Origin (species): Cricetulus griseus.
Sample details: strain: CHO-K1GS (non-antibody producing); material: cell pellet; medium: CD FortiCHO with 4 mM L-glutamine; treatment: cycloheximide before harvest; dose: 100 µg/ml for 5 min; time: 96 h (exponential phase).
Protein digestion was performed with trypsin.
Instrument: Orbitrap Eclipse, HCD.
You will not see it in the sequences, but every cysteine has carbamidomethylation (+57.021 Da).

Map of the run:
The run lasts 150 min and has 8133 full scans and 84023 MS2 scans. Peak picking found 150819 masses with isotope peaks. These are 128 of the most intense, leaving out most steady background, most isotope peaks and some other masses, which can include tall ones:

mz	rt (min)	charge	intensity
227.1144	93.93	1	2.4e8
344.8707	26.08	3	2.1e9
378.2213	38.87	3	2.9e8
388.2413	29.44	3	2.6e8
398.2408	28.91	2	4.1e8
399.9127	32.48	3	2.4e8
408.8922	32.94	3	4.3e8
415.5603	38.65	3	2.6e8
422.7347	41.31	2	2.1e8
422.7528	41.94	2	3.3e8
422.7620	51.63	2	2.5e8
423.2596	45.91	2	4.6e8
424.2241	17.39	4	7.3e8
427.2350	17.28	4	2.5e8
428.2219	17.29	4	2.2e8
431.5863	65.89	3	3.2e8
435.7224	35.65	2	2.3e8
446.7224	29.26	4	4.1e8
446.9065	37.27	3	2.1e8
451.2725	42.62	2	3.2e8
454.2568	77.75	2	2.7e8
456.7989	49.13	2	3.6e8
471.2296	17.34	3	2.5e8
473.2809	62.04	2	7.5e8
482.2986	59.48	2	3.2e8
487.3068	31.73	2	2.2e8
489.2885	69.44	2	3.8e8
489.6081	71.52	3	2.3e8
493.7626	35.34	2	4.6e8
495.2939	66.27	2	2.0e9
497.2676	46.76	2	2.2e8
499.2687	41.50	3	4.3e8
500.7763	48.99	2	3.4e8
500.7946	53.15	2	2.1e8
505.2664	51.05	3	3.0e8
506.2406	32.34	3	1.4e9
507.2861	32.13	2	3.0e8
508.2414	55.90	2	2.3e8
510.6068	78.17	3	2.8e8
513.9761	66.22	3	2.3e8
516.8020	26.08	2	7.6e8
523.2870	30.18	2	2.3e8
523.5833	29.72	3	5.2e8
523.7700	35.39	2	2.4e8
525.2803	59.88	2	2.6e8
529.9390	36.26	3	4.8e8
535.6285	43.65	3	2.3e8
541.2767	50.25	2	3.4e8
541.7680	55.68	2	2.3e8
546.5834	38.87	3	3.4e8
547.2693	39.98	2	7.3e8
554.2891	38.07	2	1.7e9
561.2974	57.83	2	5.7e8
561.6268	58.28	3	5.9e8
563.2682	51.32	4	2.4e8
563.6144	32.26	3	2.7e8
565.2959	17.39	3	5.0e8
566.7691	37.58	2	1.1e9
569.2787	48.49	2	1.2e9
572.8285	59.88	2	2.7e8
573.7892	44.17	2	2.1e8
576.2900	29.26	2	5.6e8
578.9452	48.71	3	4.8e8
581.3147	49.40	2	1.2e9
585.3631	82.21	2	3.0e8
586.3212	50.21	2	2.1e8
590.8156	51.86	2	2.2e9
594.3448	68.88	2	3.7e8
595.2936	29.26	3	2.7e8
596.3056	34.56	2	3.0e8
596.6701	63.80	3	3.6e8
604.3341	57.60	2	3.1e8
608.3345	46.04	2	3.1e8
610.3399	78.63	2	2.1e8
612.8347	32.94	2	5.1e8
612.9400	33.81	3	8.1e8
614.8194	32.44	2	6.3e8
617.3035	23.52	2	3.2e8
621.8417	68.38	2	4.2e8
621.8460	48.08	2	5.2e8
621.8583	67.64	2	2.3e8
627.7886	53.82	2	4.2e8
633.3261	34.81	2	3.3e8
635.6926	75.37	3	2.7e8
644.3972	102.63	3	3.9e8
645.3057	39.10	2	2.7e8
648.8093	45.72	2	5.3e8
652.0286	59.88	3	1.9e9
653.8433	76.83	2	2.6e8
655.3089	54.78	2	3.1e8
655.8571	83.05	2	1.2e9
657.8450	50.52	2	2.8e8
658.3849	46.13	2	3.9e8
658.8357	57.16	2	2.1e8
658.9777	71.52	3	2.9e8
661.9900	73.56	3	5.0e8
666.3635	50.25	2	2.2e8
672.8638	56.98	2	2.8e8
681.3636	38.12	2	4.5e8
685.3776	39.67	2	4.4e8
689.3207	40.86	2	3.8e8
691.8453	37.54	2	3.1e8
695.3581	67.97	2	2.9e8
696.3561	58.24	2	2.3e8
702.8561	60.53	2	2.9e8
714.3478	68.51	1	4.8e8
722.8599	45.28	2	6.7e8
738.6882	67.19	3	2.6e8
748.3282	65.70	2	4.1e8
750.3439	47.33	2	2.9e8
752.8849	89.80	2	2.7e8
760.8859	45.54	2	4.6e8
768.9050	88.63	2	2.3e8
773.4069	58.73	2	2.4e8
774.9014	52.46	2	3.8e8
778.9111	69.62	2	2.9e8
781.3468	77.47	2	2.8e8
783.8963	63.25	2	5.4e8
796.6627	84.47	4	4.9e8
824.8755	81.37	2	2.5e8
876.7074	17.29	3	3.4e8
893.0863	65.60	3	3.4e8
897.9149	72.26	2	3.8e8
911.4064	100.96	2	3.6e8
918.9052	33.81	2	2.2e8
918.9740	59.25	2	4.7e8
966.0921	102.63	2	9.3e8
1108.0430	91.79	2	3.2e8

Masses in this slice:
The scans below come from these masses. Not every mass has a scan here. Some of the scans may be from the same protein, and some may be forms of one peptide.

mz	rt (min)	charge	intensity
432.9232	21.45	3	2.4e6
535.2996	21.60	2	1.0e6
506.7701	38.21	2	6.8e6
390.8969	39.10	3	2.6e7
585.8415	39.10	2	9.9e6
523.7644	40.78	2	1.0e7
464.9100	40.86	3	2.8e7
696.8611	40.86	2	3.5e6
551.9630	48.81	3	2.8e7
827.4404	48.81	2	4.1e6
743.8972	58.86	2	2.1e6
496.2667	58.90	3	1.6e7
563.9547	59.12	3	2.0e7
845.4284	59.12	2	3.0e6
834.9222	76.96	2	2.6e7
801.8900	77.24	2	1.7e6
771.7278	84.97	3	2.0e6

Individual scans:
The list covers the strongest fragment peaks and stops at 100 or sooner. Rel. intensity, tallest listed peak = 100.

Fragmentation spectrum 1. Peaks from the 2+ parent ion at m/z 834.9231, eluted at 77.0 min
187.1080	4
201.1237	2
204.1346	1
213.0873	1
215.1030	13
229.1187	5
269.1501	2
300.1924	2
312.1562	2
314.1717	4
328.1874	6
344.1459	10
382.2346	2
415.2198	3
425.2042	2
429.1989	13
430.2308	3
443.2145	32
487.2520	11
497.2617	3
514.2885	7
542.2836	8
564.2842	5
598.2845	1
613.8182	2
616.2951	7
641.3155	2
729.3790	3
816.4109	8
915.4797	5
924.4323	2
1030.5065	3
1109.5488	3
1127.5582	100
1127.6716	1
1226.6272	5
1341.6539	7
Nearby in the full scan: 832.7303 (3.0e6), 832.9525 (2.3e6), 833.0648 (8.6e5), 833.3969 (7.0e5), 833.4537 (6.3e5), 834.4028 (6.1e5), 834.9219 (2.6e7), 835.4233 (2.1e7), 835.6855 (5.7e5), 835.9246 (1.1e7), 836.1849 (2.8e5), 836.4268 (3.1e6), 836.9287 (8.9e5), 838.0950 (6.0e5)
Peak assignments: 204.1346 = y2 +GK | 430.2308 = y4 +PE | 487.2520 = y5 +G | 616.2951 = y6 +E | 729.3790 = y7 +I | 816.4109 = y8 +S | 915.4797 = y9 +V | 1030.5065 = y10 +D | 1127.5582 = y11 +P | 564.2842 = y11²⁺ | 1226.6272 = y12 +V | 613.8182 = y12²⁺ | 1341.6539 = y13 +D | 215.1030 = b2 +VD | 328.1874 = b3 +I | 443.2145 = b4 +D | 542.2836 = b5 +V | 598.2845 = y6-H2O | 1109.5488 = y11-H2O | 425.2042 = b4-H2O | 187.1080 = a2 | 300.1924 = a3 | 415.2198 = a4 | 514.2885 = a5 | 201.1237 = internal SI | 213.0873 = internal PD | 229.1187 = internal DI | 312.1562 = internal DVP | 344.1459 = internal DID | 641.3155 = internal PDVSIE
First choice: VDIDVPDVSIEGPEGK - 99%

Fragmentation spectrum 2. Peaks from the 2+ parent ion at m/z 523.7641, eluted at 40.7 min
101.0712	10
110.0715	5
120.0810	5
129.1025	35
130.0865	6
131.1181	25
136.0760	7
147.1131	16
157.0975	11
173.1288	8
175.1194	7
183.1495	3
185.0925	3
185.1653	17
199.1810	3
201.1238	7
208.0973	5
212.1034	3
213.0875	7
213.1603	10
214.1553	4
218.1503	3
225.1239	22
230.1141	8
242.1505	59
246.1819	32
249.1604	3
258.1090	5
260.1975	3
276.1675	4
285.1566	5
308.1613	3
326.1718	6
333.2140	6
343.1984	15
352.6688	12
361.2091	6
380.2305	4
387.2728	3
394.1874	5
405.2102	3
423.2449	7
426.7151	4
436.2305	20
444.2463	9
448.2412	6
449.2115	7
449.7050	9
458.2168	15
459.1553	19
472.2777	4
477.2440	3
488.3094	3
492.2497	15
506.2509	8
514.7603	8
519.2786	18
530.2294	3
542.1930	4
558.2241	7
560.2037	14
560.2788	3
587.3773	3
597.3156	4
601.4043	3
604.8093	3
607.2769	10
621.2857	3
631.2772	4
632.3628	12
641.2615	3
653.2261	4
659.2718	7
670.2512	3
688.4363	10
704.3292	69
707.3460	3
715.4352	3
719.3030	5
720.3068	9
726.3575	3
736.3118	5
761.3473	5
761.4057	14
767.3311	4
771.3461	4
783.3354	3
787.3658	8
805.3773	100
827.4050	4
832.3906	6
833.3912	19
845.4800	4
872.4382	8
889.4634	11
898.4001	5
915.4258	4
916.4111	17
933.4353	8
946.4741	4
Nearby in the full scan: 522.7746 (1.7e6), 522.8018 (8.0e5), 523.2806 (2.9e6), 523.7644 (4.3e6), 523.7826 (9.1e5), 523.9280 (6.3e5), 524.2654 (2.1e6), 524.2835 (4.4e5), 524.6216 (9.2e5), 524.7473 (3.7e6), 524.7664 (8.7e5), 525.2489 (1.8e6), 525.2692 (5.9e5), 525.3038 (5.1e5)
Peak assignments: 147.1131 = y1 +K | 246.1819 = y2 +V | 361.2091 = y3 +D | 492.2497 = y4 +M | 607.2769 = y5 +D | 704.3292 = y6 +P | 352.6688 = y6²⁺ | 805.3773 = y7 +T | 933.4353 = y8 +Q | 242.1505 = b2 +IQ | 343.1984 = b3 +T | 129.1025 = y1-H2O | 130.0865 = y1-NH3 | 787.3658 = y7-H2O | 394.1874 = y7-H2O²⁺ | 915.4258 = y8-H2O | 916.4111 = y8-NH3 | 458.2168 = y8-H2O²⁺ | 225.1239 = b2-NH3 | 326.1718 = b3-NH3 | 783.3354 = b7-H2O | 214.1553 = a2 | 514.7603 = precursor-H2O²⁺ | 185.0925 = internal PD-CO | 212.1034 = internal QT-H2O | 213.0875 = internal PD | 230.1141 = internal QT | 459.1553 = internal PDMD | 558.2241 = internal PDMDV | 101.0712 = Imm-Q
First choice: IQTPDMDVK - 99%
Apparently also in the isolation window: GVQEIADSVK, 2+, precursor 523.28. Ions: 157.0975 = b2 | 285.1566 = b3 | 333.2140 = y3 | 448.2412 = y4 | 519.2786 = y5 | 632.3628 = y6 | 761.4057 = y7 | 889.4634 = y8

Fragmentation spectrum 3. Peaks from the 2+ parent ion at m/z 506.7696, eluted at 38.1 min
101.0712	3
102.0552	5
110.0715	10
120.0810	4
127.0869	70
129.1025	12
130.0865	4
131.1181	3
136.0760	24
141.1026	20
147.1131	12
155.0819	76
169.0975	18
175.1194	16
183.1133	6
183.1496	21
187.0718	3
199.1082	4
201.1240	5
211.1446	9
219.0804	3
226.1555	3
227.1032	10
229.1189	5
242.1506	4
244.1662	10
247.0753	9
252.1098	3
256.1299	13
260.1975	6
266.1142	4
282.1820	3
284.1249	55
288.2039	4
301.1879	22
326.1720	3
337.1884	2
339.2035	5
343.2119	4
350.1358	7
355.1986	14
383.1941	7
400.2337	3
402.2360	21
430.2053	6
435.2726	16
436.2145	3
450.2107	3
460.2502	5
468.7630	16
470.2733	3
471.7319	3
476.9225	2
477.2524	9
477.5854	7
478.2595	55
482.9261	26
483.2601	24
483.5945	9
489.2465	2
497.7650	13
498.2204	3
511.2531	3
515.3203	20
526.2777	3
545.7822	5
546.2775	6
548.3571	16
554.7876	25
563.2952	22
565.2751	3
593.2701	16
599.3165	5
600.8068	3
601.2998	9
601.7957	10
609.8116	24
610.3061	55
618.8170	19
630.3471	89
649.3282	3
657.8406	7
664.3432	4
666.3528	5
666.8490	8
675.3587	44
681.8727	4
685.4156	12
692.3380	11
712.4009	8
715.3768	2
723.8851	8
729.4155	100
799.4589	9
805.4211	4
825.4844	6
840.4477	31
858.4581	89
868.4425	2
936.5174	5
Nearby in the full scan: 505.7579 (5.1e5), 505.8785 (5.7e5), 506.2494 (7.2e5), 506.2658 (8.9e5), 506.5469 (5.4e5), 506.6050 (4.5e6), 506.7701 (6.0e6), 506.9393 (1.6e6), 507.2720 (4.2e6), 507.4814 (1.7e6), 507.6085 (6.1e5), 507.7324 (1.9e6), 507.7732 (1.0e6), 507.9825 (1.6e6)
Peak assignments: 147.1131 = y1 +K | 244.1662 = y2 +P | 301.1879 = y3 +G | 402.2360 = y4 +T | 515.3203 = y5 +I | 630.3471 = y6 +D | 729.4155 = y7 +V | 858.4581 = y8 +E | 478.2595 = y9²⁺ +P | 155.0819 = b2 +GP | 284.1249 = b3 +E | 383.1941 = b4 +V | 498.2204 = b5 +D | 129.1025 = y1-H2O | 130.0865 = y1-NH3 | 226.1555 = y2-H2O | 840.4477 = y8-H2O | 266.1142 = b3-H2O | 127.0869 = a2 | 256.1299 = a3 | 355.1986 = a4 | 497.7650 = precursor-H2O²⁺ | 199.1082 = internal PE-CO | 201.1240 = internal EV-CO | 227.1032 = internal PE | 229.1189 = internal EV | 326.1720 = internal PEV | 102.0552 = Imm-E
First choice: GPEVDITGPK - 98%
Apparently also in the isolation window: APLQGDHNHLFIR, 3+, precursor 506.61. Ions: 169.0975 = b2 | 175.1194 = y1 | 282.1820 = b3 | 288.2039 = y2 | 435.2726 = y3 | 548.3571 = y4 | 685.4156 = y5 | 799.4589 = y6 | 936.5174 = y7

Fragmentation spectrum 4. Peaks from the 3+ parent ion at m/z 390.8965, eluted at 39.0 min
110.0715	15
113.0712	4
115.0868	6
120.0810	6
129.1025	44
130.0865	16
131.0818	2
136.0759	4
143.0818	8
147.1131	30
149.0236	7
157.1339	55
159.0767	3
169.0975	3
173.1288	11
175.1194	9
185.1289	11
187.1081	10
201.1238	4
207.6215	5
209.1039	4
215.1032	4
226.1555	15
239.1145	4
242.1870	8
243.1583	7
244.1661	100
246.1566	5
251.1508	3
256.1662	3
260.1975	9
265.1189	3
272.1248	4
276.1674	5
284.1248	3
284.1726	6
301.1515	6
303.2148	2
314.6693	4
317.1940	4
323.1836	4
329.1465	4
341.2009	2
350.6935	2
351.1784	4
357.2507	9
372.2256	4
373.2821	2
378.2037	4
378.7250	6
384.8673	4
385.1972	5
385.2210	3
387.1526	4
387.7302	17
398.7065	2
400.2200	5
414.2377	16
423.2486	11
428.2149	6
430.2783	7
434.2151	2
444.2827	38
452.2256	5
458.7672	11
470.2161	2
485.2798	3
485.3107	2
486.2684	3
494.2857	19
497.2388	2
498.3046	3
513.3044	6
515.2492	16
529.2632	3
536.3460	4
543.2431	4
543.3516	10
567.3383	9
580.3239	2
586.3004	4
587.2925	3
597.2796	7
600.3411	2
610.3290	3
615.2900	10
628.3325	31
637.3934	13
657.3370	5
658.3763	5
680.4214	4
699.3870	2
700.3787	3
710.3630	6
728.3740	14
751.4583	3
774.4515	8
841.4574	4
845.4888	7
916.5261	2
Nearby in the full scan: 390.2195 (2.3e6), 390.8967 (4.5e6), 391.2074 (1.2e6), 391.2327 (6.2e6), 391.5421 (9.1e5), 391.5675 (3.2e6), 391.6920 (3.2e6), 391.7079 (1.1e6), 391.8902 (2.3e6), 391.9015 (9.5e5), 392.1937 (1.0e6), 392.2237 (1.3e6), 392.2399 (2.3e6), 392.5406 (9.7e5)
Peak assignments: 147.1131 = y1 +K | 244.1661 = y2 +P | 357.2507 = y3 +L | 444.2827 = y4 +S | 543.3516 = y5 +V | 658.3763 = y6 +D | 242.1870 = b2 +IK | 414.2377 = b4 +GD | 207.6215 = b4²⁺ | 513.3044 = b5 +V | 628.3325 = b6 +D | 314.6693 = b6²⁺ | 129.1025 = y1-H2O | 130.0865 = y1-NH3 | 226.1555 = y2-H2O | 485.3107 = a5 | 600.3411 = a6 | 385.2210 = precursor-NH3³⁺ | 272.1248 = internal GDV | 301.1515 = internal KGD | 387.1526 = internal GDVD | 400.2200 = internal KGDV
First choice: IKGDVDVSLPK - 99%

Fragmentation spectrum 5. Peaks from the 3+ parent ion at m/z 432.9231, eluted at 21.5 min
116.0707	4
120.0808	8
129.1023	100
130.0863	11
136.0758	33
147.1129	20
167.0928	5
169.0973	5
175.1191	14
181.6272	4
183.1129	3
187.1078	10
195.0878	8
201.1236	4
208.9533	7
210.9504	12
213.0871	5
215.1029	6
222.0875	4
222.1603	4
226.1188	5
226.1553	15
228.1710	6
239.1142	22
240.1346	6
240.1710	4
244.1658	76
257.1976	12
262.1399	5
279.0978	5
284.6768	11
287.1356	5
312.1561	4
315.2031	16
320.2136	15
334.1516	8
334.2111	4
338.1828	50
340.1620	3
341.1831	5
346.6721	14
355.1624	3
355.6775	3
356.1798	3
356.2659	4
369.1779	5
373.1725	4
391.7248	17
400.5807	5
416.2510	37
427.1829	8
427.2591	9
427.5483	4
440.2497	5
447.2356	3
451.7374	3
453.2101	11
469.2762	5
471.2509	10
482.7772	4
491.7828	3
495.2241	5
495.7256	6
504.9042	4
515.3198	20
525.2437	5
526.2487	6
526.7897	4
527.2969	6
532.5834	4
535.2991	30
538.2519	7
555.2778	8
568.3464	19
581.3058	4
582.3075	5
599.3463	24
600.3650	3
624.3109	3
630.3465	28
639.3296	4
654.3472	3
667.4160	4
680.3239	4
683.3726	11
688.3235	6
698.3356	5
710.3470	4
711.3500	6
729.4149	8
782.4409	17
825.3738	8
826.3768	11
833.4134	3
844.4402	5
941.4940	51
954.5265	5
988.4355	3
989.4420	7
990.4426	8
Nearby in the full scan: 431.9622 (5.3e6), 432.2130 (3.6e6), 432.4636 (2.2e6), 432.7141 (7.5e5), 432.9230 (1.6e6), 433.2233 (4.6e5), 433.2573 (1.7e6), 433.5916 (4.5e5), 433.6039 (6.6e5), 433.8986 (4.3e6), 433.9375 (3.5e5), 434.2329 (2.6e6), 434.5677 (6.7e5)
Peak assignments: 147.1129 = y1 +K | 244.1658 = y2 +P | 315.2031 = y3 +A | 416.2510 = y4 +T | 515.3198 = y5 +V | 630.3465 = y6 +D | 729.4149 = y7 +V | 844.4402 = y8 +D | 941.4940 = y9 +P | 471.2509 = y9²⁺ | 535.2991 = y10²⁺ +K | 599.3463 = y11²⁺ +K | 228.1710 = b2 +VK | 356.2659 = b3 +K | 568.3464 = b5 +PD | 284.6768 = b5²⁺ | 667.4160 = b6 +V | 334.2111 = b6²⁺ | 782.4409 = b7 +D | 391.7248 = b7²⁺ | 491.7828 = b9²⁺ +VT | 527.2969 = b10²⁺ +A | 129.1023 = y1-H2O | 130.0863 = y1-NH3 | 226.1553 = y2-H2O | 526.7897 = y10-NH3²⁺ | 482.7772 = b9-H2O²⁺ | 169.0973 = internal AP | 183.1129 = internal VT-H2O | 187.1078 = internal DV-CO | 201.1236 = internal VT | 213.0871 = internal PD | 215.1029 = internal DV | 257.1976 = internal KK | 312.1561 = internal PDV | 341.1831 = internal KPD | 427.1829 = internal PDVD | 440.2497 = internal KPDV | 469.2762 = internal KKPD | 526.2487 = internal PDVDV
First choice: VKKPDVDVTAPK - 99%
Apparently also in the isolation window: ITHTGQVYDEKDYR, 4+, precursor 431.96. Ions: 175.1191 = y1 | 338.1828 = y2 | 453.2101 = y3 | 581.3058 = y4 | 710.3470 = y5 | 825.3738 = y6 | 988.4355 = y7

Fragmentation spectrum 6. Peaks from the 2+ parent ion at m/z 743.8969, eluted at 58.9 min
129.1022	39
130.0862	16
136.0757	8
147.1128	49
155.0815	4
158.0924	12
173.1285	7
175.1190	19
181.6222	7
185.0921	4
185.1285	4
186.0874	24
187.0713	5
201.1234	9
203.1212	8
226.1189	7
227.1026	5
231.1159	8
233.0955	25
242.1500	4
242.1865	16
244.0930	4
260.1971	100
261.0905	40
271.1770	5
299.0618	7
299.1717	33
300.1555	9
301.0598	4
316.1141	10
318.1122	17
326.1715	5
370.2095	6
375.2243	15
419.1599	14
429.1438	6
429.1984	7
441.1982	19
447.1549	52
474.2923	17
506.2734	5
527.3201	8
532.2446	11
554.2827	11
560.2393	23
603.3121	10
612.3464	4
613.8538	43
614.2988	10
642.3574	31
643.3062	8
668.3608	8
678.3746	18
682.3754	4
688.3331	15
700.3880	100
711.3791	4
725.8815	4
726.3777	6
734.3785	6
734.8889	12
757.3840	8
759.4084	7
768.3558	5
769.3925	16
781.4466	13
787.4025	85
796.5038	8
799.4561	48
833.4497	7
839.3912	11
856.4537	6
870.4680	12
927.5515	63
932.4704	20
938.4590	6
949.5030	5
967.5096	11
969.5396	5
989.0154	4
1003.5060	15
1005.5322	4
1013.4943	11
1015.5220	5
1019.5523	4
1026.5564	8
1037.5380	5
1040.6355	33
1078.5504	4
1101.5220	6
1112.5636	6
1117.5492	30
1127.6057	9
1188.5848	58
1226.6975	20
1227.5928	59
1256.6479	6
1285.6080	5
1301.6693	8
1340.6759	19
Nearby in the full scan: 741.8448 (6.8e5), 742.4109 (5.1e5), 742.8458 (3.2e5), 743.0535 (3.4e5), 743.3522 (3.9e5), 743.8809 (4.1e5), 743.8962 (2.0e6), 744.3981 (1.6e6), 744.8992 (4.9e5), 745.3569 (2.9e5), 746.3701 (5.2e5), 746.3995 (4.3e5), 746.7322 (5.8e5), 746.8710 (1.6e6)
Peak assignments: 147.1128 = y1 +K | 260.1971 = y2 +I | 375.2243 = y3 +D | 474.2923 = y4 +V | 700.3880 = y6 +PE | 799.4561 = y7 +V | 927.5515 = y8 +K | 1040.6355 = y9 +I | 1226.6975 = y11 +GE | 613.8538 = y11²⁺ | 678.3746 = y12²⁺ +E | 261.0905 = b2 +ME | 318.1122 = b3 +G | 447.1549 = b4 +E | 560.2393 = b5 +I | 688.3331 = b6 +K | 787.4025 = b7 +V | 1013.4943 = b9 +PE | 1112.5636 = b10 +V | 1227.5928 = b11 +D | 614.2988 = b11²⁺ | 1340.6759 = b12 +I | 129.1022 = y1-H2O | 130.0862 = y1-NH3 | 242.1865 = y2-H2O | 682.3754 = y6-H2O | 781.4466 = y7-H2O | 429.1438 = b4-H2O | 769.3925 = b7-H2O | 233.0955 = a2 | 419.1599 = a4 | 532.2446 = a5 | 759.4084 = a7 | 734.8889 = precursor-H2O²⁺ | 187.0713 = internal EG | 227.1026 = internal PE | 300.1555 = internal GEI | 316.1141 = internal EGE | 326.1715 = internal VPE | 429.1984 = internal EGEI | 441.1982 = internal PEVD | 554.2827 = internal PEVDI
First choice: MEGEIKVPEVDIK - 99%

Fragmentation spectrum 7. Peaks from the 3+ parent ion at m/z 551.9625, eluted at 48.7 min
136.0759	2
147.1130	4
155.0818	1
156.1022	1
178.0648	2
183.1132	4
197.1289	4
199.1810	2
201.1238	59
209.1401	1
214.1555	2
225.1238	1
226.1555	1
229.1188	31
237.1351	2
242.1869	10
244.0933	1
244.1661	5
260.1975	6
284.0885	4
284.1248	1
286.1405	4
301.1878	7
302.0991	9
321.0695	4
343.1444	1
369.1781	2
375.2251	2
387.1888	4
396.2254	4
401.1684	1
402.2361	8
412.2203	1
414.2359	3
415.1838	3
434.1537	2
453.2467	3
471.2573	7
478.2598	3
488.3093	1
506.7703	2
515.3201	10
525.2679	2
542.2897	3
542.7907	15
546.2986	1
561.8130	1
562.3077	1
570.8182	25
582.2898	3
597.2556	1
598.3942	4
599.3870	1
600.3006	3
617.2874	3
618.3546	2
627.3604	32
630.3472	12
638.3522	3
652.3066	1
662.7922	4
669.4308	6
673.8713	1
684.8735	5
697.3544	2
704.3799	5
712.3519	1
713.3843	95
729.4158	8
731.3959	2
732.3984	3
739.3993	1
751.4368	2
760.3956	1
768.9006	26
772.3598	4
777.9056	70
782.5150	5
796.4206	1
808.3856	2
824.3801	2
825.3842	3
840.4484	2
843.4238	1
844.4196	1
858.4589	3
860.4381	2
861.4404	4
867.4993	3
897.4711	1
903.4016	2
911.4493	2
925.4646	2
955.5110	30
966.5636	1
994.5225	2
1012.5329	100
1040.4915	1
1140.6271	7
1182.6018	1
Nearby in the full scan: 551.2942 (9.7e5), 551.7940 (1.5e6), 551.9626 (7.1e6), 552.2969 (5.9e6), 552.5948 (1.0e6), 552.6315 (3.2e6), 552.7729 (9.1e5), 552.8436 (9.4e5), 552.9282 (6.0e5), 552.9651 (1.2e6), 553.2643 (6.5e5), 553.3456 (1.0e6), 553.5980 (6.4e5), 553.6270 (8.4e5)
Compared with scan 3, the neutral mass is about 641.34 Da heavier. Recurring here: scan 3's y2, y3, y4, y5, y6, y7, y8 and y9²⁺. Moved by the same mass: that scan's b2 to 796.4206 (b8 here), b3 to 925.4646 (b9 here).
Peak assignments: 147.1130 = y1 +K | 244.1661 = y2 +P | 301.1878 = y3 +G | 402.2361 = y4 +T | 515.3201 = y5 +I | 630.3472 = y6 +D | 729.4158 = y7 +V | 858.4589 = y8 +E | 955.5110 = y9 +P | 478.2598 = y9²⁺ | 1012.5329 = y10 +G | 506.7703 = y10²⁺ | 1140.6271 = y11 +K | 570.8182 = y11²⁺ | 627.3604 = y12²⁺ +L | 684.8735 = y13²⁺ +D | 713.3843 = y14²⁺ +G | 777.9056 = y15²⁺ +E | 229.1188 = b2 +VE | 286.1405 = b3 +G | 401.1684 = b4 +D | 796.4206 = b8 | 925.4646 = b9 +E | 226.1555 = y2-H2O | 840.4484 = y8-H2O | 994.5225 = y10-H2O | 561.8130 = y11-H2O²⁺ | 562.3077 = y11-NH3²⁺ | 618.3546 = y12-H2O²⁺ | 704.3799 = y14-H2O²⁺ | 768.9006 = y15-H2O²⁺ | 697.3544 = b14-NH3²⁺ | 201.1238 = a2 | 897.4711 = a9 | 155.0818 = internal GP | 242.1869 = internal LK | 284.0885 = internal EGD-H2O | 284.1248 = internal GPE | 302.0991 = internal EGD | 387.1888 = internal DITG | 412.2203 = internal KGPE | 414.2359 = internal GDLK | 415.1838 = internal EGDL
First choice: VEGDLKGPEVDITGPK - 99%

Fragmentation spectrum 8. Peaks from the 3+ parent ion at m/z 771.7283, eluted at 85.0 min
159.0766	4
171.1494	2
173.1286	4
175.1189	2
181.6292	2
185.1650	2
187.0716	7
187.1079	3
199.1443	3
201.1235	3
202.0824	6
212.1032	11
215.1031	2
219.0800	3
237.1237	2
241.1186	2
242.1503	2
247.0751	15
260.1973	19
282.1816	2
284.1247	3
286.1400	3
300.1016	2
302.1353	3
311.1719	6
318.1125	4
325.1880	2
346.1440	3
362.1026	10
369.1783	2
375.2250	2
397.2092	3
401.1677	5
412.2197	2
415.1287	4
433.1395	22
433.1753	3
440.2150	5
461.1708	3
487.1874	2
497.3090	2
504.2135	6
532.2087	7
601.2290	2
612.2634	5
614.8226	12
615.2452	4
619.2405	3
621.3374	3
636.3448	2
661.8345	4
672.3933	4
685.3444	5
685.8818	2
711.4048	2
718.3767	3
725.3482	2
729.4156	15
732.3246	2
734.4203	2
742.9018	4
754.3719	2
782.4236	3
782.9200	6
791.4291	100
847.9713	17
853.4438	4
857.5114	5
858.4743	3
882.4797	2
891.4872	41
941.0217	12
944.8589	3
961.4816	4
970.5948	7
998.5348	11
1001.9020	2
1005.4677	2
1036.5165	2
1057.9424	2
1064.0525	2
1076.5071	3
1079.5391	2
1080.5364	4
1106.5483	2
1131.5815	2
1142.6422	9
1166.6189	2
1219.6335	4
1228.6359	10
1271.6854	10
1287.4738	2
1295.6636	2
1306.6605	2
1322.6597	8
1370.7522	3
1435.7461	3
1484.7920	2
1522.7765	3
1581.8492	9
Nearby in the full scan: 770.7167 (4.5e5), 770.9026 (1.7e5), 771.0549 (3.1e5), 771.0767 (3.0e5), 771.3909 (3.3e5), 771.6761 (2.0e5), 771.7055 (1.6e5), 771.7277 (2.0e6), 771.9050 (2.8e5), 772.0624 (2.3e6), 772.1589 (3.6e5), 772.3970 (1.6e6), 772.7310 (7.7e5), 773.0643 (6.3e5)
Peak assignments: 260.1973 = y2 +IK | 375.2250 = y3 +D | 672.3933 = y6 +PSL | 729.4156 = y7 +G | 857.5114 = y8 +K | 970.5948 = y9 +L | 1142.6422 = y11 +GD | 1271.6854 = y12 +E | 636.3448 = y12²⁺ | 1370.7522 = y13 +V | 685.8818 = y13²⁺ | 1484.7920 = y14 +N | 742.9018 = y14²⁺ | 1581.8492 = y15 +P | 791.4291 = y15²⁺ | 847.9713 = y16²⁺ +L | 891.4872 = y17²⁺ +S | 941.0217 = y18²⁺ +V | 998.5348 = y19²⁺ +D | 1064.0525 = y20²⁺ +M | 187.0716 = b2 +AD | 318.1125 = b3 +M | 433.1395 = b4 +D | 532.2087 = b5 +V | 619.2405 = b6 +S | 732.3246 = b7 +L | 711.4048 = y7-H2O | 782.4236 = y15-H2O²⁺ | 782.9200 = y15-NH3²⁺ | 882.4797 = y17-H2O²⁺ | 300.1016 = b3-H2O | 415.1287 = b4-H2O | 601.2290 = b6-H2O | 159.0766 = a2 | 504.2135 = a5 | 173.1286 = internal SL-CO | 187.1079 = internal VS | 201.1235 = internal SL | 212.1032 = internal PN | 215.1031 = internal DV | 219.0800 = internal DM-CO | 247.0751 = internal DM | 284.1247 = internal DVS-H2O | 286.1400 = internal VEG | 302.1353 = internal DVS | 311.1719 = internal PNV | 325.1880 = internal LPN | 346.1440 = internal MDV | 362.1026 = internal DMD | 401.1677 = internal VEGD | 412.2197 = internal SLPN | 433.1753 = internal MDVS | 440.2150 = internal PNVE | 461.1708 = internal DMDV | 612.2634 = internal PNVEGD
First choice: ADMDVSLPNVEGDLKGPSLDIK - 99%

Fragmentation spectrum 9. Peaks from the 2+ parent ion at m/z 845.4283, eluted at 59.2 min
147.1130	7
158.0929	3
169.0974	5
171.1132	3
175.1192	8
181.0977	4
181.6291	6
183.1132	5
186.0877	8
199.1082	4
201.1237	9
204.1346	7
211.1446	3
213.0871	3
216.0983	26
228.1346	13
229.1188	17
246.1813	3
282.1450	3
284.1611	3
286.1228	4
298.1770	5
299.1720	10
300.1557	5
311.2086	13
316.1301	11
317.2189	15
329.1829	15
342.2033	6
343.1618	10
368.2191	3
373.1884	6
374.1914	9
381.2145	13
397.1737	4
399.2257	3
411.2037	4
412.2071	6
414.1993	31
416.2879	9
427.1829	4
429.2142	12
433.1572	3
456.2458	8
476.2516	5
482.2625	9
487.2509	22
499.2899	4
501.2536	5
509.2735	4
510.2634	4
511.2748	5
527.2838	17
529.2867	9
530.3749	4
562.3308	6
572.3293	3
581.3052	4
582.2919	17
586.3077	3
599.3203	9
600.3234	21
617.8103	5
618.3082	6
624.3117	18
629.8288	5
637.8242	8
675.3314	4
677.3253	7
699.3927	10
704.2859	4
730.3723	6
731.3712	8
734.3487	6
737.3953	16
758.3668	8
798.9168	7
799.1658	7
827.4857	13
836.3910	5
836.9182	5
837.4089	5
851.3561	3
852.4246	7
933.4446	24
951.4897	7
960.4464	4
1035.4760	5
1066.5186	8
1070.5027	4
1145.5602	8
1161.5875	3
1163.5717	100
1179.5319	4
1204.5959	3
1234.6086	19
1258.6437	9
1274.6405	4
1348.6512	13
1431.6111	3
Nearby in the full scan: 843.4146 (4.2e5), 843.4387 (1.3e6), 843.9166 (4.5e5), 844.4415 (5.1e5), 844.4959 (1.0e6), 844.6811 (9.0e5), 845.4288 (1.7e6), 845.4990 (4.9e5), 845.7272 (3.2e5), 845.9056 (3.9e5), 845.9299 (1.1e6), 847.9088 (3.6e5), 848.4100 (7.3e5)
Peak assignments: 147.1130 = y1 +K | 204.1346 = y2 +G | 487.2509 = y5 +GPE | 624.3117 = y6 +H | 737.3953 = y7 +I | 852.4246 = y8 +D | 951.4897 = y9 +V | 476.2516 = y9²⁺ | 1066.5186 = y10 +D | 1163.5717 = y11 +P | 582.2919 = y11²⁺ | 1234.6086 = y12 +A | 617.8103 = y12²⁺ | 1348.6512 = y13 +N | 731.3712 = y14²⁺ +I | 229.1188 = b2 +LD | 342.2033 = b3 +I | 456.2458 = b4 +N | 527.2838 = b5 +A | 1145.5602 = y11-H2O | 509.2735 = b5-H2O | 201.1237 = a2 | 499.2899 = a5 | 836.9182 = precursor-NH3²⁺ | 299.1720 = internal INA | 343.1618 = internal DIN | 414.1993 = internal DINA | 427.1829 = internal PDVD | 677.3253 = internal PDVDIH | 618.3082 = y12²⁺ M+1
First choice: LDINAPDVDIHGPEGK - 99%

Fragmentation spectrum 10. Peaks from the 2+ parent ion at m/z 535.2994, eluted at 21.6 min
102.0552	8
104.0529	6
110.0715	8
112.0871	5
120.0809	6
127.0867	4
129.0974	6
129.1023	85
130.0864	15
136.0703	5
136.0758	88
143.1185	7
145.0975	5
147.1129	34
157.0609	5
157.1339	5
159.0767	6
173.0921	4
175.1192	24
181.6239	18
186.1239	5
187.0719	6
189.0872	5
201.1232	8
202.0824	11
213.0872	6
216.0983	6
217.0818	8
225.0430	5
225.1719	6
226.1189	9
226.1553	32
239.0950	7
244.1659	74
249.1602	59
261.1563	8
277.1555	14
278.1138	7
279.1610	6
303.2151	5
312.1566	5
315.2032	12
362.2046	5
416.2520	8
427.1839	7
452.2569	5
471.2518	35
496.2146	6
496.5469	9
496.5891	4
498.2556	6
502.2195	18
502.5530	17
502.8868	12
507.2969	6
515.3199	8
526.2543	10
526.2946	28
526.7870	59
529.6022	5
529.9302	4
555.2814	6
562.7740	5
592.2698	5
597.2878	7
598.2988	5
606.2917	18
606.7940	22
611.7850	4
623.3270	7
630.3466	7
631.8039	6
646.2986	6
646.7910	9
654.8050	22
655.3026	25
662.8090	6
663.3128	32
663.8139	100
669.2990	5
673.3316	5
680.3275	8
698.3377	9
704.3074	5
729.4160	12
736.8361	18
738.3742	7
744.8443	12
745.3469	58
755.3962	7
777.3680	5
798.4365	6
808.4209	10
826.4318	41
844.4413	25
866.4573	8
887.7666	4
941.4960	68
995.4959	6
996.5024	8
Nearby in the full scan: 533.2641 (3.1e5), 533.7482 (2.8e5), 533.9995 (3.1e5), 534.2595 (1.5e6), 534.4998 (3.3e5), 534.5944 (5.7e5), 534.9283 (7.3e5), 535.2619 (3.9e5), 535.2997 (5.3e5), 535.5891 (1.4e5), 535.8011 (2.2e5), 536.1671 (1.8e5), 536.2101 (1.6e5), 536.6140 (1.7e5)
Compared with scan 5, this peptide measures about 227.16 Da lighter. The peaks in common include scan 5's y3, y4, y5, y6, y7, y8, y9 and y9²⁺. Moved by the same mass: scan 5's b7 to 555.2814 (b5 here).
Peak assignments: 147.1129 = y1 +K | 244.1659 = y2 +P | 315.2032 = y3 +A | 416.2520 = y4 +T | 515.3199 = y5 +V | 630.3466 = y6 +D | 729.4160 = y7 +V | 844.4413 = y8 +D | 941.4960 = y9 +P | 471.2518 = y9²⁺ | 226.1553 = b2 +KP | 555.2814 = b5 +DVD | 755.3962 = b7 +VT | 826.4318 = b8 +A | 129.1023 = y1-H2O | 130.0864 = y1-NH3 | 249.1602 = y5-H2O²⁺ | 738.3742 = b7-NH3 | 808.4209 = b8-H2O | 798.4365 = a8 | 526.2946 = precursor-H2O²⁺ | 526.7870 = precursor-NH3²⁺ | 312.1566 = internal PDV | 427.1839 = internal PDVD | 526.2543 = internal PDVDV
First choice: KPDVDVTAPK - 99%

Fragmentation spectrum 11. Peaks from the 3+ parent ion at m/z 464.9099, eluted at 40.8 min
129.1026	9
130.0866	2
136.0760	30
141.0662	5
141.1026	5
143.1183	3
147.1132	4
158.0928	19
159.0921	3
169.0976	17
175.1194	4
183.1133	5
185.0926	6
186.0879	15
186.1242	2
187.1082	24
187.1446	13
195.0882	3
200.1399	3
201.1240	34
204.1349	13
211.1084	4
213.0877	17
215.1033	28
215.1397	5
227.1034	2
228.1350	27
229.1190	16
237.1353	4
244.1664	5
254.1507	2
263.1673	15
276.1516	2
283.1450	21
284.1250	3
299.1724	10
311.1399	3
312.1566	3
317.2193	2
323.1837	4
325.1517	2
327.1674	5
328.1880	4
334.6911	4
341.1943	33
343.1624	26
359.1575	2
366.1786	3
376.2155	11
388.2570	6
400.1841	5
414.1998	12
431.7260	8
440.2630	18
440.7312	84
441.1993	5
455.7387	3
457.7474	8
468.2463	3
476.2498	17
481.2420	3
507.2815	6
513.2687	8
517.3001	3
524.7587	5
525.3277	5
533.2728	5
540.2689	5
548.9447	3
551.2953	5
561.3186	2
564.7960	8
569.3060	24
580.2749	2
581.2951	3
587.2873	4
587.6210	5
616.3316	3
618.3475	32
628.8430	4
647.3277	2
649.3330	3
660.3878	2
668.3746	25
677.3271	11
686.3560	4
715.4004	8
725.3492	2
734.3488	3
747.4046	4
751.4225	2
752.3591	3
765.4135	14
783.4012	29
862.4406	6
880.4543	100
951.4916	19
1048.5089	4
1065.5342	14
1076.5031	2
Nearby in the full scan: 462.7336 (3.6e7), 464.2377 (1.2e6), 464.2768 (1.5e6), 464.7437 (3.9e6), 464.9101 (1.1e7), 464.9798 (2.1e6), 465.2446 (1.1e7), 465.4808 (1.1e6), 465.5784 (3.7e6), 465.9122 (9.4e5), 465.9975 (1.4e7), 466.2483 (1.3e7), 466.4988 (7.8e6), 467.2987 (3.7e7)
Peak assignments: 147.1132 = y1 +K | 204.1349 = y2 +G | 341.1943 = y3 +H | 440.2630 = y4 +V | 569.3060 = y5 +E | 668.3746 = y6 +V | 334.6911 = y6²⁺ | 783.4012 = y7 +D | 880.4543 = y8 +P | 440.7312 = y8²⁺ | 951.4916 = y9 +A | 476.2498 = y9²⁺ | 1065.5342 = y10 +N | 533.2728 = y10²⁺ | 647.3277 = y12²⁺ +DI | 215.1033 = b2 +VD | 328.1880 = b3 +I | 513.2687 = b5 +NA | 725.3492 = b7 +PD | 129.1026 = y1-H2O | 130.0866 = y1-NH3 | 186.1242 = y2-H2O | 323.1837 = y3-H2O | 551.2953 = y5-H2O | 276.1516 = y5-H2O²⁺ | 862.4406 = y8-H2O | 431.7260 = y8-H2O²⁺ | 1048.5089 = y10-NH3 | 524.7587 = y10-NH3²⁺ | 581.2951 = y11-NH3²⁺ | 187.1082 = a2 | 141.1026 = internal AP-CO | 158.0928 = internal NA-CO | 169.0976 = internal AP | 185.0926 = internal PD-CO | 186.0879 = internal NA | 195.0882 = internal HG | 200.1399 = internal IN-CO | 201.1240 = internal DI-CO | 213.0877 = internal PD | 228.1350 = internal IN | 229.1190 = internal DI | 237.1353 = internal VH | 284.1250 = internal APD | 299.1724 = internal INA | 312.1566 = internal PDV | 343.1624 = internal DIN | 366.1786 = internal EVH | 414.1998 = internal DINA | 441.1993 = internal PDVE | 540.2689 = internal PDVEV | 677.3271 = internal PDVEVH
First choice: VDINAPDVEVHGK - 99%

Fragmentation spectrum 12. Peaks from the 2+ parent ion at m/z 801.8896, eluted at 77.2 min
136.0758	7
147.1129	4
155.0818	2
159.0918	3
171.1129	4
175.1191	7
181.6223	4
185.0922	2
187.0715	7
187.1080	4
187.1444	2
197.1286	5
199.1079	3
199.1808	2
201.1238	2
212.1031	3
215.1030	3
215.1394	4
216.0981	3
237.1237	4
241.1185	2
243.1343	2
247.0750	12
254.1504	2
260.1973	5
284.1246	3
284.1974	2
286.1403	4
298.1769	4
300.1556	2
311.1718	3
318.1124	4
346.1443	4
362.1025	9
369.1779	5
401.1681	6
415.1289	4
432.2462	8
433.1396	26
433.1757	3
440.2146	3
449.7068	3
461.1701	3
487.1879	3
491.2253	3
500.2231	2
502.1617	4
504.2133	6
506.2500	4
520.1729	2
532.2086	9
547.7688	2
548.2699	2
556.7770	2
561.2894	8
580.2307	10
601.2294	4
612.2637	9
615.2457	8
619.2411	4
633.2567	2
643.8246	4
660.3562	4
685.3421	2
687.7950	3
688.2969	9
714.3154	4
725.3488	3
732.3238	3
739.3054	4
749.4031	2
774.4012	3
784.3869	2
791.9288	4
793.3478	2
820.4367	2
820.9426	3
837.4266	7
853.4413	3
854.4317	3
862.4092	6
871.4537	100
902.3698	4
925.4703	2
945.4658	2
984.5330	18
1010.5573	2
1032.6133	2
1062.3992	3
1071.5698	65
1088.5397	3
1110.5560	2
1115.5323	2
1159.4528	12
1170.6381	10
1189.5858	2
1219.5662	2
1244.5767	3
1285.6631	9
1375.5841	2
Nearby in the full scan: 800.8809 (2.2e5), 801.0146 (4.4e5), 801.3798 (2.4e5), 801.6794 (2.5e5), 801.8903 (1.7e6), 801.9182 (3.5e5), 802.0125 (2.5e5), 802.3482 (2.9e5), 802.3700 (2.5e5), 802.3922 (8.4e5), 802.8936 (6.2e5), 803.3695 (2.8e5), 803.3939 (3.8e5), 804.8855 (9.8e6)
Against scan 8, the neutral mass is about 710.40 Da lighter. The peaks in common include scan 8's b2, b3, b4, b5, b6, b7 and y2. Moved by the same mass: that scan's y8 to 147.1129 (y1 here), y11 to 432.2462 (y4 here), y12 to 561.2894 (y5 here), y13 to 660.3562 (y6 here), y14 to 774.4012 (y7 here).
Peak assignments: 147.1129 = y1 +K | 260.1973 = y2 +L | 432.2462 = y4 +GD | 561.2894 = y5 +E | 660.3562 = y6 +V | 774.4012 = y7 +N | 871.4537 = y8 +P | 984.5330 = y9 +L | 1071.5698 = y10 +S | 1170.6381 = y11 +V | 1285.6631 = y12 +D | 187.0715 = b2 +AD | 318.1124 = b3 +M | 433.1396 = b4 +D | 532.2086 = b5 +V | 619.2411 = b6 +S | 732.3238 = b7 +L | 853.4413 = y8-H2O | 854.4317 = y8-NH3 | 415.1289 = b4-H2O | 601.2294 = b6-H2O | 714.3154 = b7-H2O | 504.2133 = a5 | 187.1080 = internal VS | 201.1238 = internal SL | 212.1031 = internal PN | 215.1030 = internal DV | 247.0750 = internal DM | 286.1403 = internal VEG | 298.1769 = internal SLP | 311.1718 = internal PNV | 346.1443 = internal MDV | 362.1025 = internal DMD | 401.1681 = internal VEGD | 433.1757 = internal MDVS | 440.2146 = internal PNVE | 461.1701 = internal DMDV | 612.2637 = internal PNVEGD
First choice: ADMDVSLPNVEGDLK - 99%

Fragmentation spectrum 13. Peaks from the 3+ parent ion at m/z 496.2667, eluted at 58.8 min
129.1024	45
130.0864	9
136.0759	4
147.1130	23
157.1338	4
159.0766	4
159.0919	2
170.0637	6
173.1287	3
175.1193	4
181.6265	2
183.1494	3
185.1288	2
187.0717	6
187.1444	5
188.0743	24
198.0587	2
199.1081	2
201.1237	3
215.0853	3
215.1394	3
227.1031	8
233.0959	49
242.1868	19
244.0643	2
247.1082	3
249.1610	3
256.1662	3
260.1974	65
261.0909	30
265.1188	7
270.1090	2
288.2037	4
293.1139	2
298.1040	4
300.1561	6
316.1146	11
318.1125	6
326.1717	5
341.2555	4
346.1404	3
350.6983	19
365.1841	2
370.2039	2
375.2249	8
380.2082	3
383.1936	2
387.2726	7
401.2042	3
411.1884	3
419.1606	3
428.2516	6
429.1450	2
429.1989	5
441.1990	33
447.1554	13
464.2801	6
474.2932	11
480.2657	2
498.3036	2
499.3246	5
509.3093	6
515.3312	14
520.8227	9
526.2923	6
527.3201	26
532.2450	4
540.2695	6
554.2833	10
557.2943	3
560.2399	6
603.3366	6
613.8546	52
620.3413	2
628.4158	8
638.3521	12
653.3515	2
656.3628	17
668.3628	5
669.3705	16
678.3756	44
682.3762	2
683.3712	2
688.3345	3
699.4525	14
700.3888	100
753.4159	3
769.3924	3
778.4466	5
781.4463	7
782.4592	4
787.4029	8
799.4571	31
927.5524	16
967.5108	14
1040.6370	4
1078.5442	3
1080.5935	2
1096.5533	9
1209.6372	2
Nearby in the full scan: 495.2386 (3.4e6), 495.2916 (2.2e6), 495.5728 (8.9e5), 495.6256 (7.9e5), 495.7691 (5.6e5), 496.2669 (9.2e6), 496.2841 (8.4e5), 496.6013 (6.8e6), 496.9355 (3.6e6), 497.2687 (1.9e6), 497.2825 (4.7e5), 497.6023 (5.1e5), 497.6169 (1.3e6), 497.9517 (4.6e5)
The same neutral mass as scan 6, at another charge and at about the same time. Shared peaks include scan 6's y3, y4, y6, y7, y8, y9, y11²⁺ and y12²⁺.
Peak assignments: 147.1130 = y1 +K | 260.1974 = y2 +I | 375.2249 = y3 +D | 474.2932 = y4 +V | 603.3366 = y5 +E | 700.3888 = y6 +P | 350.6983 = y6²⁺ | 799.4571 = y7 +V | 927.5524 = y8 +K | 464.2801 = y8²⁺ | 1040.6370 = y9 +I | 520.8227 = y9²⁺ | 613.8546 = y11²⁺ +GE | 678.3756 = y12²⁺ +E | 261.0909 = b2 +ME | 318.1125 = b3 +G | 447.1554 = b4 +E | 560.2399 = b5 +I | 688.3345 = b6 +K | 787.4029 = b7 +V | 129.1024 = y1-H2O | 130.0864 = y1-NH3 | 242.1868 = y2-H2O | 682.3762 = y6-H2O | 781.4463 = y7-H2O | 669.3705 = y12-H2O²⁺ | 429.1450 = b4-H2O | 769.3924 = b7-H2O | 233.0959 = a2 | 419.1606 = a4 | 532.2450 = a5 | 159.0766 = internal EG-CO | 187.0717 = internal EG | 199.1081 = internal PE-CO | 227.1031 = internal PE | 298.1040 = internal EGE-H2O | 300.1561 = internal GEI | 316.1146 = internal EGE | 326.1717 = internal VPE | 341.2555 = internal IKV | 428.2516 = internal GEIK | 429.1989 = internal EGEI | 441.1990 = internal PEVD | 554.2833 = internal PEVDI
First choice: MEGEIKVPEVDIK - 99%
Apparently also in the isolation window: EYALQVLR, 2+, precursor 496.28. Ions: 175.1193 = y1 | 288.2037 = y2 | 293.1139 = b2 | 387.2726 = y3 | 515.3312 = y4 | 628.4158 = y5 | 699.4525 = y6

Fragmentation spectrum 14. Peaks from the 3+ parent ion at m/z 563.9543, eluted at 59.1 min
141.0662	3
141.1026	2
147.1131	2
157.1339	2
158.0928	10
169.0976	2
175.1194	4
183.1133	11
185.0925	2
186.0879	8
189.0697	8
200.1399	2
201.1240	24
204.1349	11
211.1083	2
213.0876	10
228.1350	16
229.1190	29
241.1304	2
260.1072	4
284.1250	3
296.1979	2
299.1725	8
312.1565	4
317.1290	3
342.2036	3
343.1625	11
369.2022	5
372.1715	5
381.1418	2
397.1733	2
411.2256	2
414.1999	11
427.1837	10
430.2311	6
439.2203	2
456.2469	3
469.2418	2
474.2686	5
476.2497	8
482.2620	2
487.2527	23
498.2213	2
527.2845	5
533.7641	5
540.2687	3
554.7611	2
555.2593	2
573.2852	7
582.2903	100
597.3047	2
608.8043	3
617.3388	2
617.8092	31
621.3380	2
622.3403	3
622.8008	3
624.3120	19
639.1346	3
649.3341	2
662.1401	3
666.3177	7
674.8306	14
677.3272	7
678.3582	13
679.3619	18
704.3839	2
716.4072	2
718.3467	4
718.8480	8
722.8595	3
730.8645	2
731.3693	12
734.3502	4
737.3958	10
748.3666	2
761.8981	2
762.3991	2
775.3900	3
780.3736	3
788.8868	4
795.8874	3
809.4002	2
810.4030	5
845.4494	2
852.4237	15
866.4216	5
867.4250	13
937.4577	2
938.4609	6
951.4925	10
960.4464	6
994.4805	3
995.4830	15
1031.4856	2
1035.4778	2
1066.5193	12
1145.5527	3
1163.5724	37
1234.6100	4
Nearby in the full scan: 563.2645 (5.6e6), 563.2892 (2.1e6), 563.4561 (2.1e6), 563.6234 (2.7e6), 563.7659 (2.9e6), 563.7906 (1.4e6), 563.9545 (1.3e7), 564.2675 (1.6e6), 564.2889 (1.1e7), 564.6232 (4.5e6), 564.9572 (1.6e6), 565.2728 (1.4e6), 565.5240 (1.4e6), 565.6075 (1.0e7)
The same neutral mass as scan 9, at another charge and at about the same time. Shared peaks include scan 9's y9, y9²⁺, y10, y11, y11²⁺, y12, y12²⁺ and y14²⁺.
Peak assignments: 147.1131 = y1 +K | 204.1349 = y2 +G | 430.2311 = y4 +PE | 487.2527 = y5 +G | 624.3120 = y6 +H | 737.3958 = y7 +I | 369.2022 = y7²⁺ | 852.4237 = y8 +D | 951.4925 = y9 +V | 476.2497 = y9²⁺ | 1066.5193 = y10 +D | 533.7641 = y10²⁺ | 1163.5724 = y11 +P | 582.2903 = y11²⁺ | 1234.6100 = y12 +A | 617.8092 = y12²⁺ | 674.8306 = y13²⁺ +N | 731.3693 = y14²⁺ +I | 788.8868 = y15²⁺ +D | 229.1190 = b2 +LD | 342.2036 = b3 +I | 456.2469 = b4 +N | 527.2845 = b5 +A | 469.2418 = y5-H2O | 1145.5527 = y11-H2O | 573.2852 = y11-H2O²⁺ | 608.8043 = y12-H2O²⁺ | 666.3177 = y13-NH3²⁺ | 722.8595 = y14-NH3²⁺ | 780.3736 = y15-NH3²⁺ | 211.1083 = b2-H2O | 439.2203 = b4-NH3 | 201.1240 = a2 | 141.1026 = internal AP-CO | 158.0928 = internal NA-CO | 169.0976 = internal AP | 185.0925 = internal PD-CO | 186.0879 = internal NA | 200.1399 = internal IN-CO | 213.0876 = internal PD | 228.1350 = internal IN | 284.1250 = internal APD | 299.1725 = internal INA | 312.1565 = internal PDV | 343.1625 = internal DIN | 414.1999 = internal DINA | 427.1837 = internal PDVD | 540.2687 = internal PDVDI | 677.3272 = internal PDVDIH
First choice: LDINAPDVDIHGPEGK - 99%
Apparently also in the isolation window: MGAGMGFGLER, 2+, precursor 563.26. Ions: 175.1194 = y1 | 189.0697 = b2 | 260.1072 = b3 | 317.1290 = b4 | 474.2686 = y4 | 621.3380 = y5 | 678.3582 = y6 | 809.4002 = y7 | 866.4216 = y8 | 937.4577 = y9 | 994.4805 = y10

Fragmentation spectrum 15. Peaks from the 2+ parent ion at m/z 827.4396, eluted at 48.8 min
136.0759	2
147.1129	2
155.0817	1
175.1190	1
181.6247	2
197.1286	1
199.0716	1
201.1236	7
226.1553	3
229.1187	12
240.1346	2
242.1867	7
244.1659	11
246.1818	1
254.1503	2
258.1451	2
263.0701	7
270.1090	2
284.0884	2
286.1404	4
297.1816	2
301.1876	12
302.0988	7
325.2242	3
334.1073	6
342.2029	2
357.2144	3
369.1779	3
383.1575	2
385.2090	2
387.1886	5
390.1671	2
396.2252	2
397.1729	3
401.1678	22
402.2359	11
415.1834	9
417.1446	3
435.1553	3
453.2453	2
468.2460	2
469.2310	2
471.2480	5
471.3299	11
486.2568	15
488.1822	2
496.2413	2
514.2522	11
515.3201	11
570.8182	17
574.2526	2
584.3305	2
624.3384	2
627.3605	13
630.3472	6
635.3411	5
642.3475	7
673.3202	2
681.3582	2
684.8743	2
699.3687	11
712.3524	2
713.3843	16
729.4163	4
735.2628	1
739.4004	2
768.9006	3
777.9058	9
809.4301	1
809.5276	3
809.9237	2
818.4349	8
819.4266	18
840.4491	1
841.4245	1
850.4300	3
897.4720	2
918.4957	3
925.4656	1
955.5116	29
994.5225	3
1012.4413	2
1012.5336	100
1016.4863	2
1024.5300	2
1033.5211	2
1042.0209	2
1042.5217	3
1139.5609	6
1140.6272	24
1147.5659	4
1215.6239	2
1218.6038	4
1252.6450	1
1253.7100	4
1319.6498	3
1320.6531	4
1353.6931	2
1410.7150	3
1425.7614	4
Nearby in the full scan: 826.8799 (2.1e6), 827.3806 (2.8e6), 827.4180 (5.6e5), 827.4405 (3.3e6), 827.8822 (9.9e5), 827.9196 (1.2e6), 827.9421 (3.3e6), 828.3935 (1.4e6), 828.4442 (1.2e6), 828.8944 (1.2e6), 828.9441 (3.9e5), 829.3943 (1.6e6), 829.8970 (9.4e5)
Same neutral mass as scan 7, at another charge and at about the same time. Recurring here: that scan's y9, y10, y11, y11²⁺, y12²⁺, y13²⁺, y14²⁺ and y15²⁺.
Peak assignments: 147.1129 = y1 +K | 244.1659 = y2 +P | 301.1876 = y3 +G | 402.2359 = y4 +T | 515.3201 = y5 +I | 630.3472 = y6 +D | 729.4163 = y7 +V | 955.5116 = y9 +PE | 1012.5336 = y10 +G | 1140.6272 = y11 +K | 570.8182 = y11²⁺ | 1253.7100 = y12 +L | 627.3605 = y12²⁺ | 684.8743 = y13²⁺ +D | 1425.7614 = y14 +G | 713.3843 = y14²⁺ | 777.9058 = y15²⁺ +E | 229.1187 = b2 +VE | 286.1404 = b3 +G | 401.1678 = b4 +D | 514.2522 = b5 +L | 642.3475 = b6 +K | 699.3687 = b7 +G | 925.4656 = b9 +PE | 1024.5300 = b10 +V | 1139.5609 = b11 +D | 1252.6450 = b12 +I | 1353.6931 = b13 +T | 1410.7150 = b14 +G | 226.1553 = y2-H2O | 385.2090 = y4-NH3 | 840.4491 = y8-H2O | 841.4245 = y8-NH3 | 994.5225 = y10-H2O | 768.9006 = y15-H2O²⁺ | 383.1575 = b4-H2O | 496.2413 = b5-H2O | 624.3384 = b6-H2O | 681.3582 = b7-H2O | 201.1236 = a2 | 258.1451 = a3 | 486.2568 = a5 | 897.4720 = a9 | 818.4349 = precursor-H2O²⁺ | 155.0817 = internal GP | 242.1867 = internal LK | 284.0884 = internal EGD-H2O | 302.0988 = internal EGD | 357.2144 = internal DLK | 387.1886 = internal DITG | 415.1834 = internal EGDL
First choice: VEGDLKGPEVDITGPK - 99%
Apparently also in the isolation window: M(ox)DATANDVPSPYEVK, 2+, precursor 826.88. Ions: 246.1818 = y2 | 263.0701 = b2 | 334.1073 = b3 | 435.1553 = b4 | 635.3411 = y5 | 735.2628 = b7 | 819.4266 = y7 | 918.4957 = y8 | 1033.5211 = y9 | 1147.5659 = y10 | 1218.6038 = y11 | 1319.6498 = y12

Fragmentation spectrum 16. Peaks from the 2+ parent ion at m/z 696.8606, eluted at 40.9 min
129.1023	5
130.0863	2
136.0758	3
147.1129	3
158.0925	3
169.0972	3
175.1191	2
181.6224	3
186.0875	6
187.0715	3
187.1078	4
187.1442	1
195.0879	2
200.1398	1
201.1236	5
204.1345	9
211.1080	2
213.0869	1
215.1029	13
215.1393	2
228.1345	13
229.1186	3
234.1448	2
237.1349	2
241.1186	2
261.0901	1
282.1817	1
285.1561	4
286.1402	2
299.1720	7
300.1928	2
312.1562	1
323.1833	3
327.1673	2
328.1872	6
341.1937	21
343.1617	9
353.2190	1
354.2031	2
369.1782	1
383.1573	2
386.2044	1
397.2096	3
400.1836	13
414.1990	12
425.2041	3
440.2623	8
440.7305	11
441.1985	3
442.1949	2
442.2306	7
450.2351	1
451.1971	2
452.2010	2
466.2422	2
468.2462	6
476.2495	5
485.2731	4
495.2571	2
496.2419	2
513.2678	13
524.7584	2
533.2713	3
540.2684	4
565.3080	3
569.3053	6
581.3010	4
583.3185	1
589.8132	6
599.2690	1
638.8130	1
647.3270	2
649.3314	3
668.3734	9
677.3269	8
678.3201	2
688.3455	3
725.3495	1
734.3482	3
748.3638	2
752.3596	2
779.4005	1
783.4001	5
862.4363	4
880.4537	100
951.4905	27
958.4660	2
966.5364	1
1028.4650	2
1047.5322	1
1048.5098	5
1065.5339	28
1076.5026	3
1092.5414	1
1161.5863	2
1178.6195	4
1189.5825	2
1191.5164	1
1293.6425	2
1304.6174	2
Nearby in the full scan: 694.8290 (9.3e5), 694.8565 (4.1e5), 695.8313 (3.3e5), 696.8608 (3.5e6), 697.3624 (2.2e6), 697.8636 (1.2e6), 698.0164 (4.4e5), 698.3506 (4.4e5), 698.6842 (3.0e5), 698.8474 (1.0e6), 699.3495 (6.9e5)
Same neutral mass as scan 11, in a different charge state and at about the same time. Recurring here: that scan's y7, y8, y8²⁺, y9, y9²⁺, y10, y10²⁺ and y12²⁺.
Peak assignments: 147.1129 = y1 +K | 204.1345 = y2 +G | 341.1937 = y3 +H | 440.2623 = y4 +V | 569.3053 = y5 +E | 668.3734 = y6 +V | 783.4001 = y7 +D | 880.4537 = y8 +P | 440.7305 = y8²⁺ | 951.4905 = y9 +A | 476.2495 = y9²⁺ | 1065.5339 = y10 +N | 533.2713 = y10²⁺ | 1178.6195 = y11 +I | 589.8132 = y11²⁺ | 1293.6425 = y12 +D | 647.3270 = y12²⁺ | 215.1029 = b2 +VD | 328.1872 = b3 +I | 442.2306 = b4 +N | 513.2678 = b5 +A | 725.3495 = b7 +PD | 1189.5825 = b11 | 129.1023 = y1-H2O | 130.0863 = y1-NH3 | 323.1833 = y3-H2O | 862.4363 = y8-H2O | 1047.5322 = y10-H2O | 1048.5098 = y10-NH3 | 524.7584 = y10-NH3²⁺ | 1161.5863 = y11-NH3 | 581.3010 = y11-NH3²⁺ | 638.8130 = y12-NH3²⁺ | 425.2041 = b4-NH3 | 495.2571 = b5-H2O | 496.2419 = b5-NH3 | 187.1078 = a2 | 300.1928 = a3 | 485.2731 = a5 | 688.3455 = precursor-NH3²⁺ | 158.0925 = internal NA-CO | 169.0972 = internal AP | 186.0875 = internal NA | 195.0879 = internal HG | 200.1398 = internal IN-CO | 201.1236 = internal DI-CO | 213.0869 = internal PD | 228.1345 = internal IN | 229.1186 = internal DI | 237.1349 = internal VH | 299.1720 = internal INA | 312.1562 = internal PDV | 343.1617 = internal DIN | 414.1990 = internal DINA | 441.1985 = internal PDVE | 540.2684 = internal PDVEV | 677.3269 = internal PDVEVH
First choice: VDINAPDVEVHGK - 99%

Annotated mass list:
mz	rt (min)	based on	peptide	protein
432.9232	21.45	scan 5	VKKPDVDVTAPK	Ahnak
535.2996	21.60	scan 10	KPDVDVTAPK	Ahnak
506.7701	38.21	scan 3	GPEVDITGPK	Ahnak
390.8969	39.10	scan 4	IKGDVDVSLPK	Ahnak
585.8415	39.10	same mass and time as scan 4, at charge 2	IKGDVDVSLPK	Ahnak
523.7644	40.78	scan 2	IQTPDMDVK	Ahnak
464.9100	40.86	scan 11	VDINAPDVEVHGK	Ahnak
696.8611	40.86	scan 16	VDINAPDVEVHGK	Ahnak
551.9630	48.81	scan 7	VEGDLKGPEVDITGPK	Ahnak
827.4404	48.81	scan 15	VEGDLKGPEVDITGPK	Ahnak
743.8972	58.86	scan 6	MEGEIKVPEVDIK	Ahnak
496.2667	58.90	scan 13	MEGEIKVPEVDIK	Ahnak
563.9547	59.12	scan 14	LDINAPDVDIHGPEGK	Ahnak
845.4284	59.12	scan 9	LDINAPDVDIHGPEGK	Ahnak
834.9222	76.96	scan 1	VDIDVPDVSIEGPEGK	Ahnak
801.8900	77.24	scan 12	ADMDVSLPNVEGDLK	Ahnak
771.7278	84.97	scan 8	ADMDVSLPNVEGDLKGPSLDIK	Ahnak

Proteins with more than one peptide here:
- Scans 1, 2, 3, 4, 5, 6, 7, 8, 9, 10, 11, 12, 13, 14, 15 and 16: 12 peptides of Neuroblast differentiation-associated protein AHNAK isoform X20 (Ahnak, A0A9J7GVT0). These scans cover residues 2520-2562, 2605-2617, 3050-3071, 3075-3090 and 3179-3212 of its 5551 residues.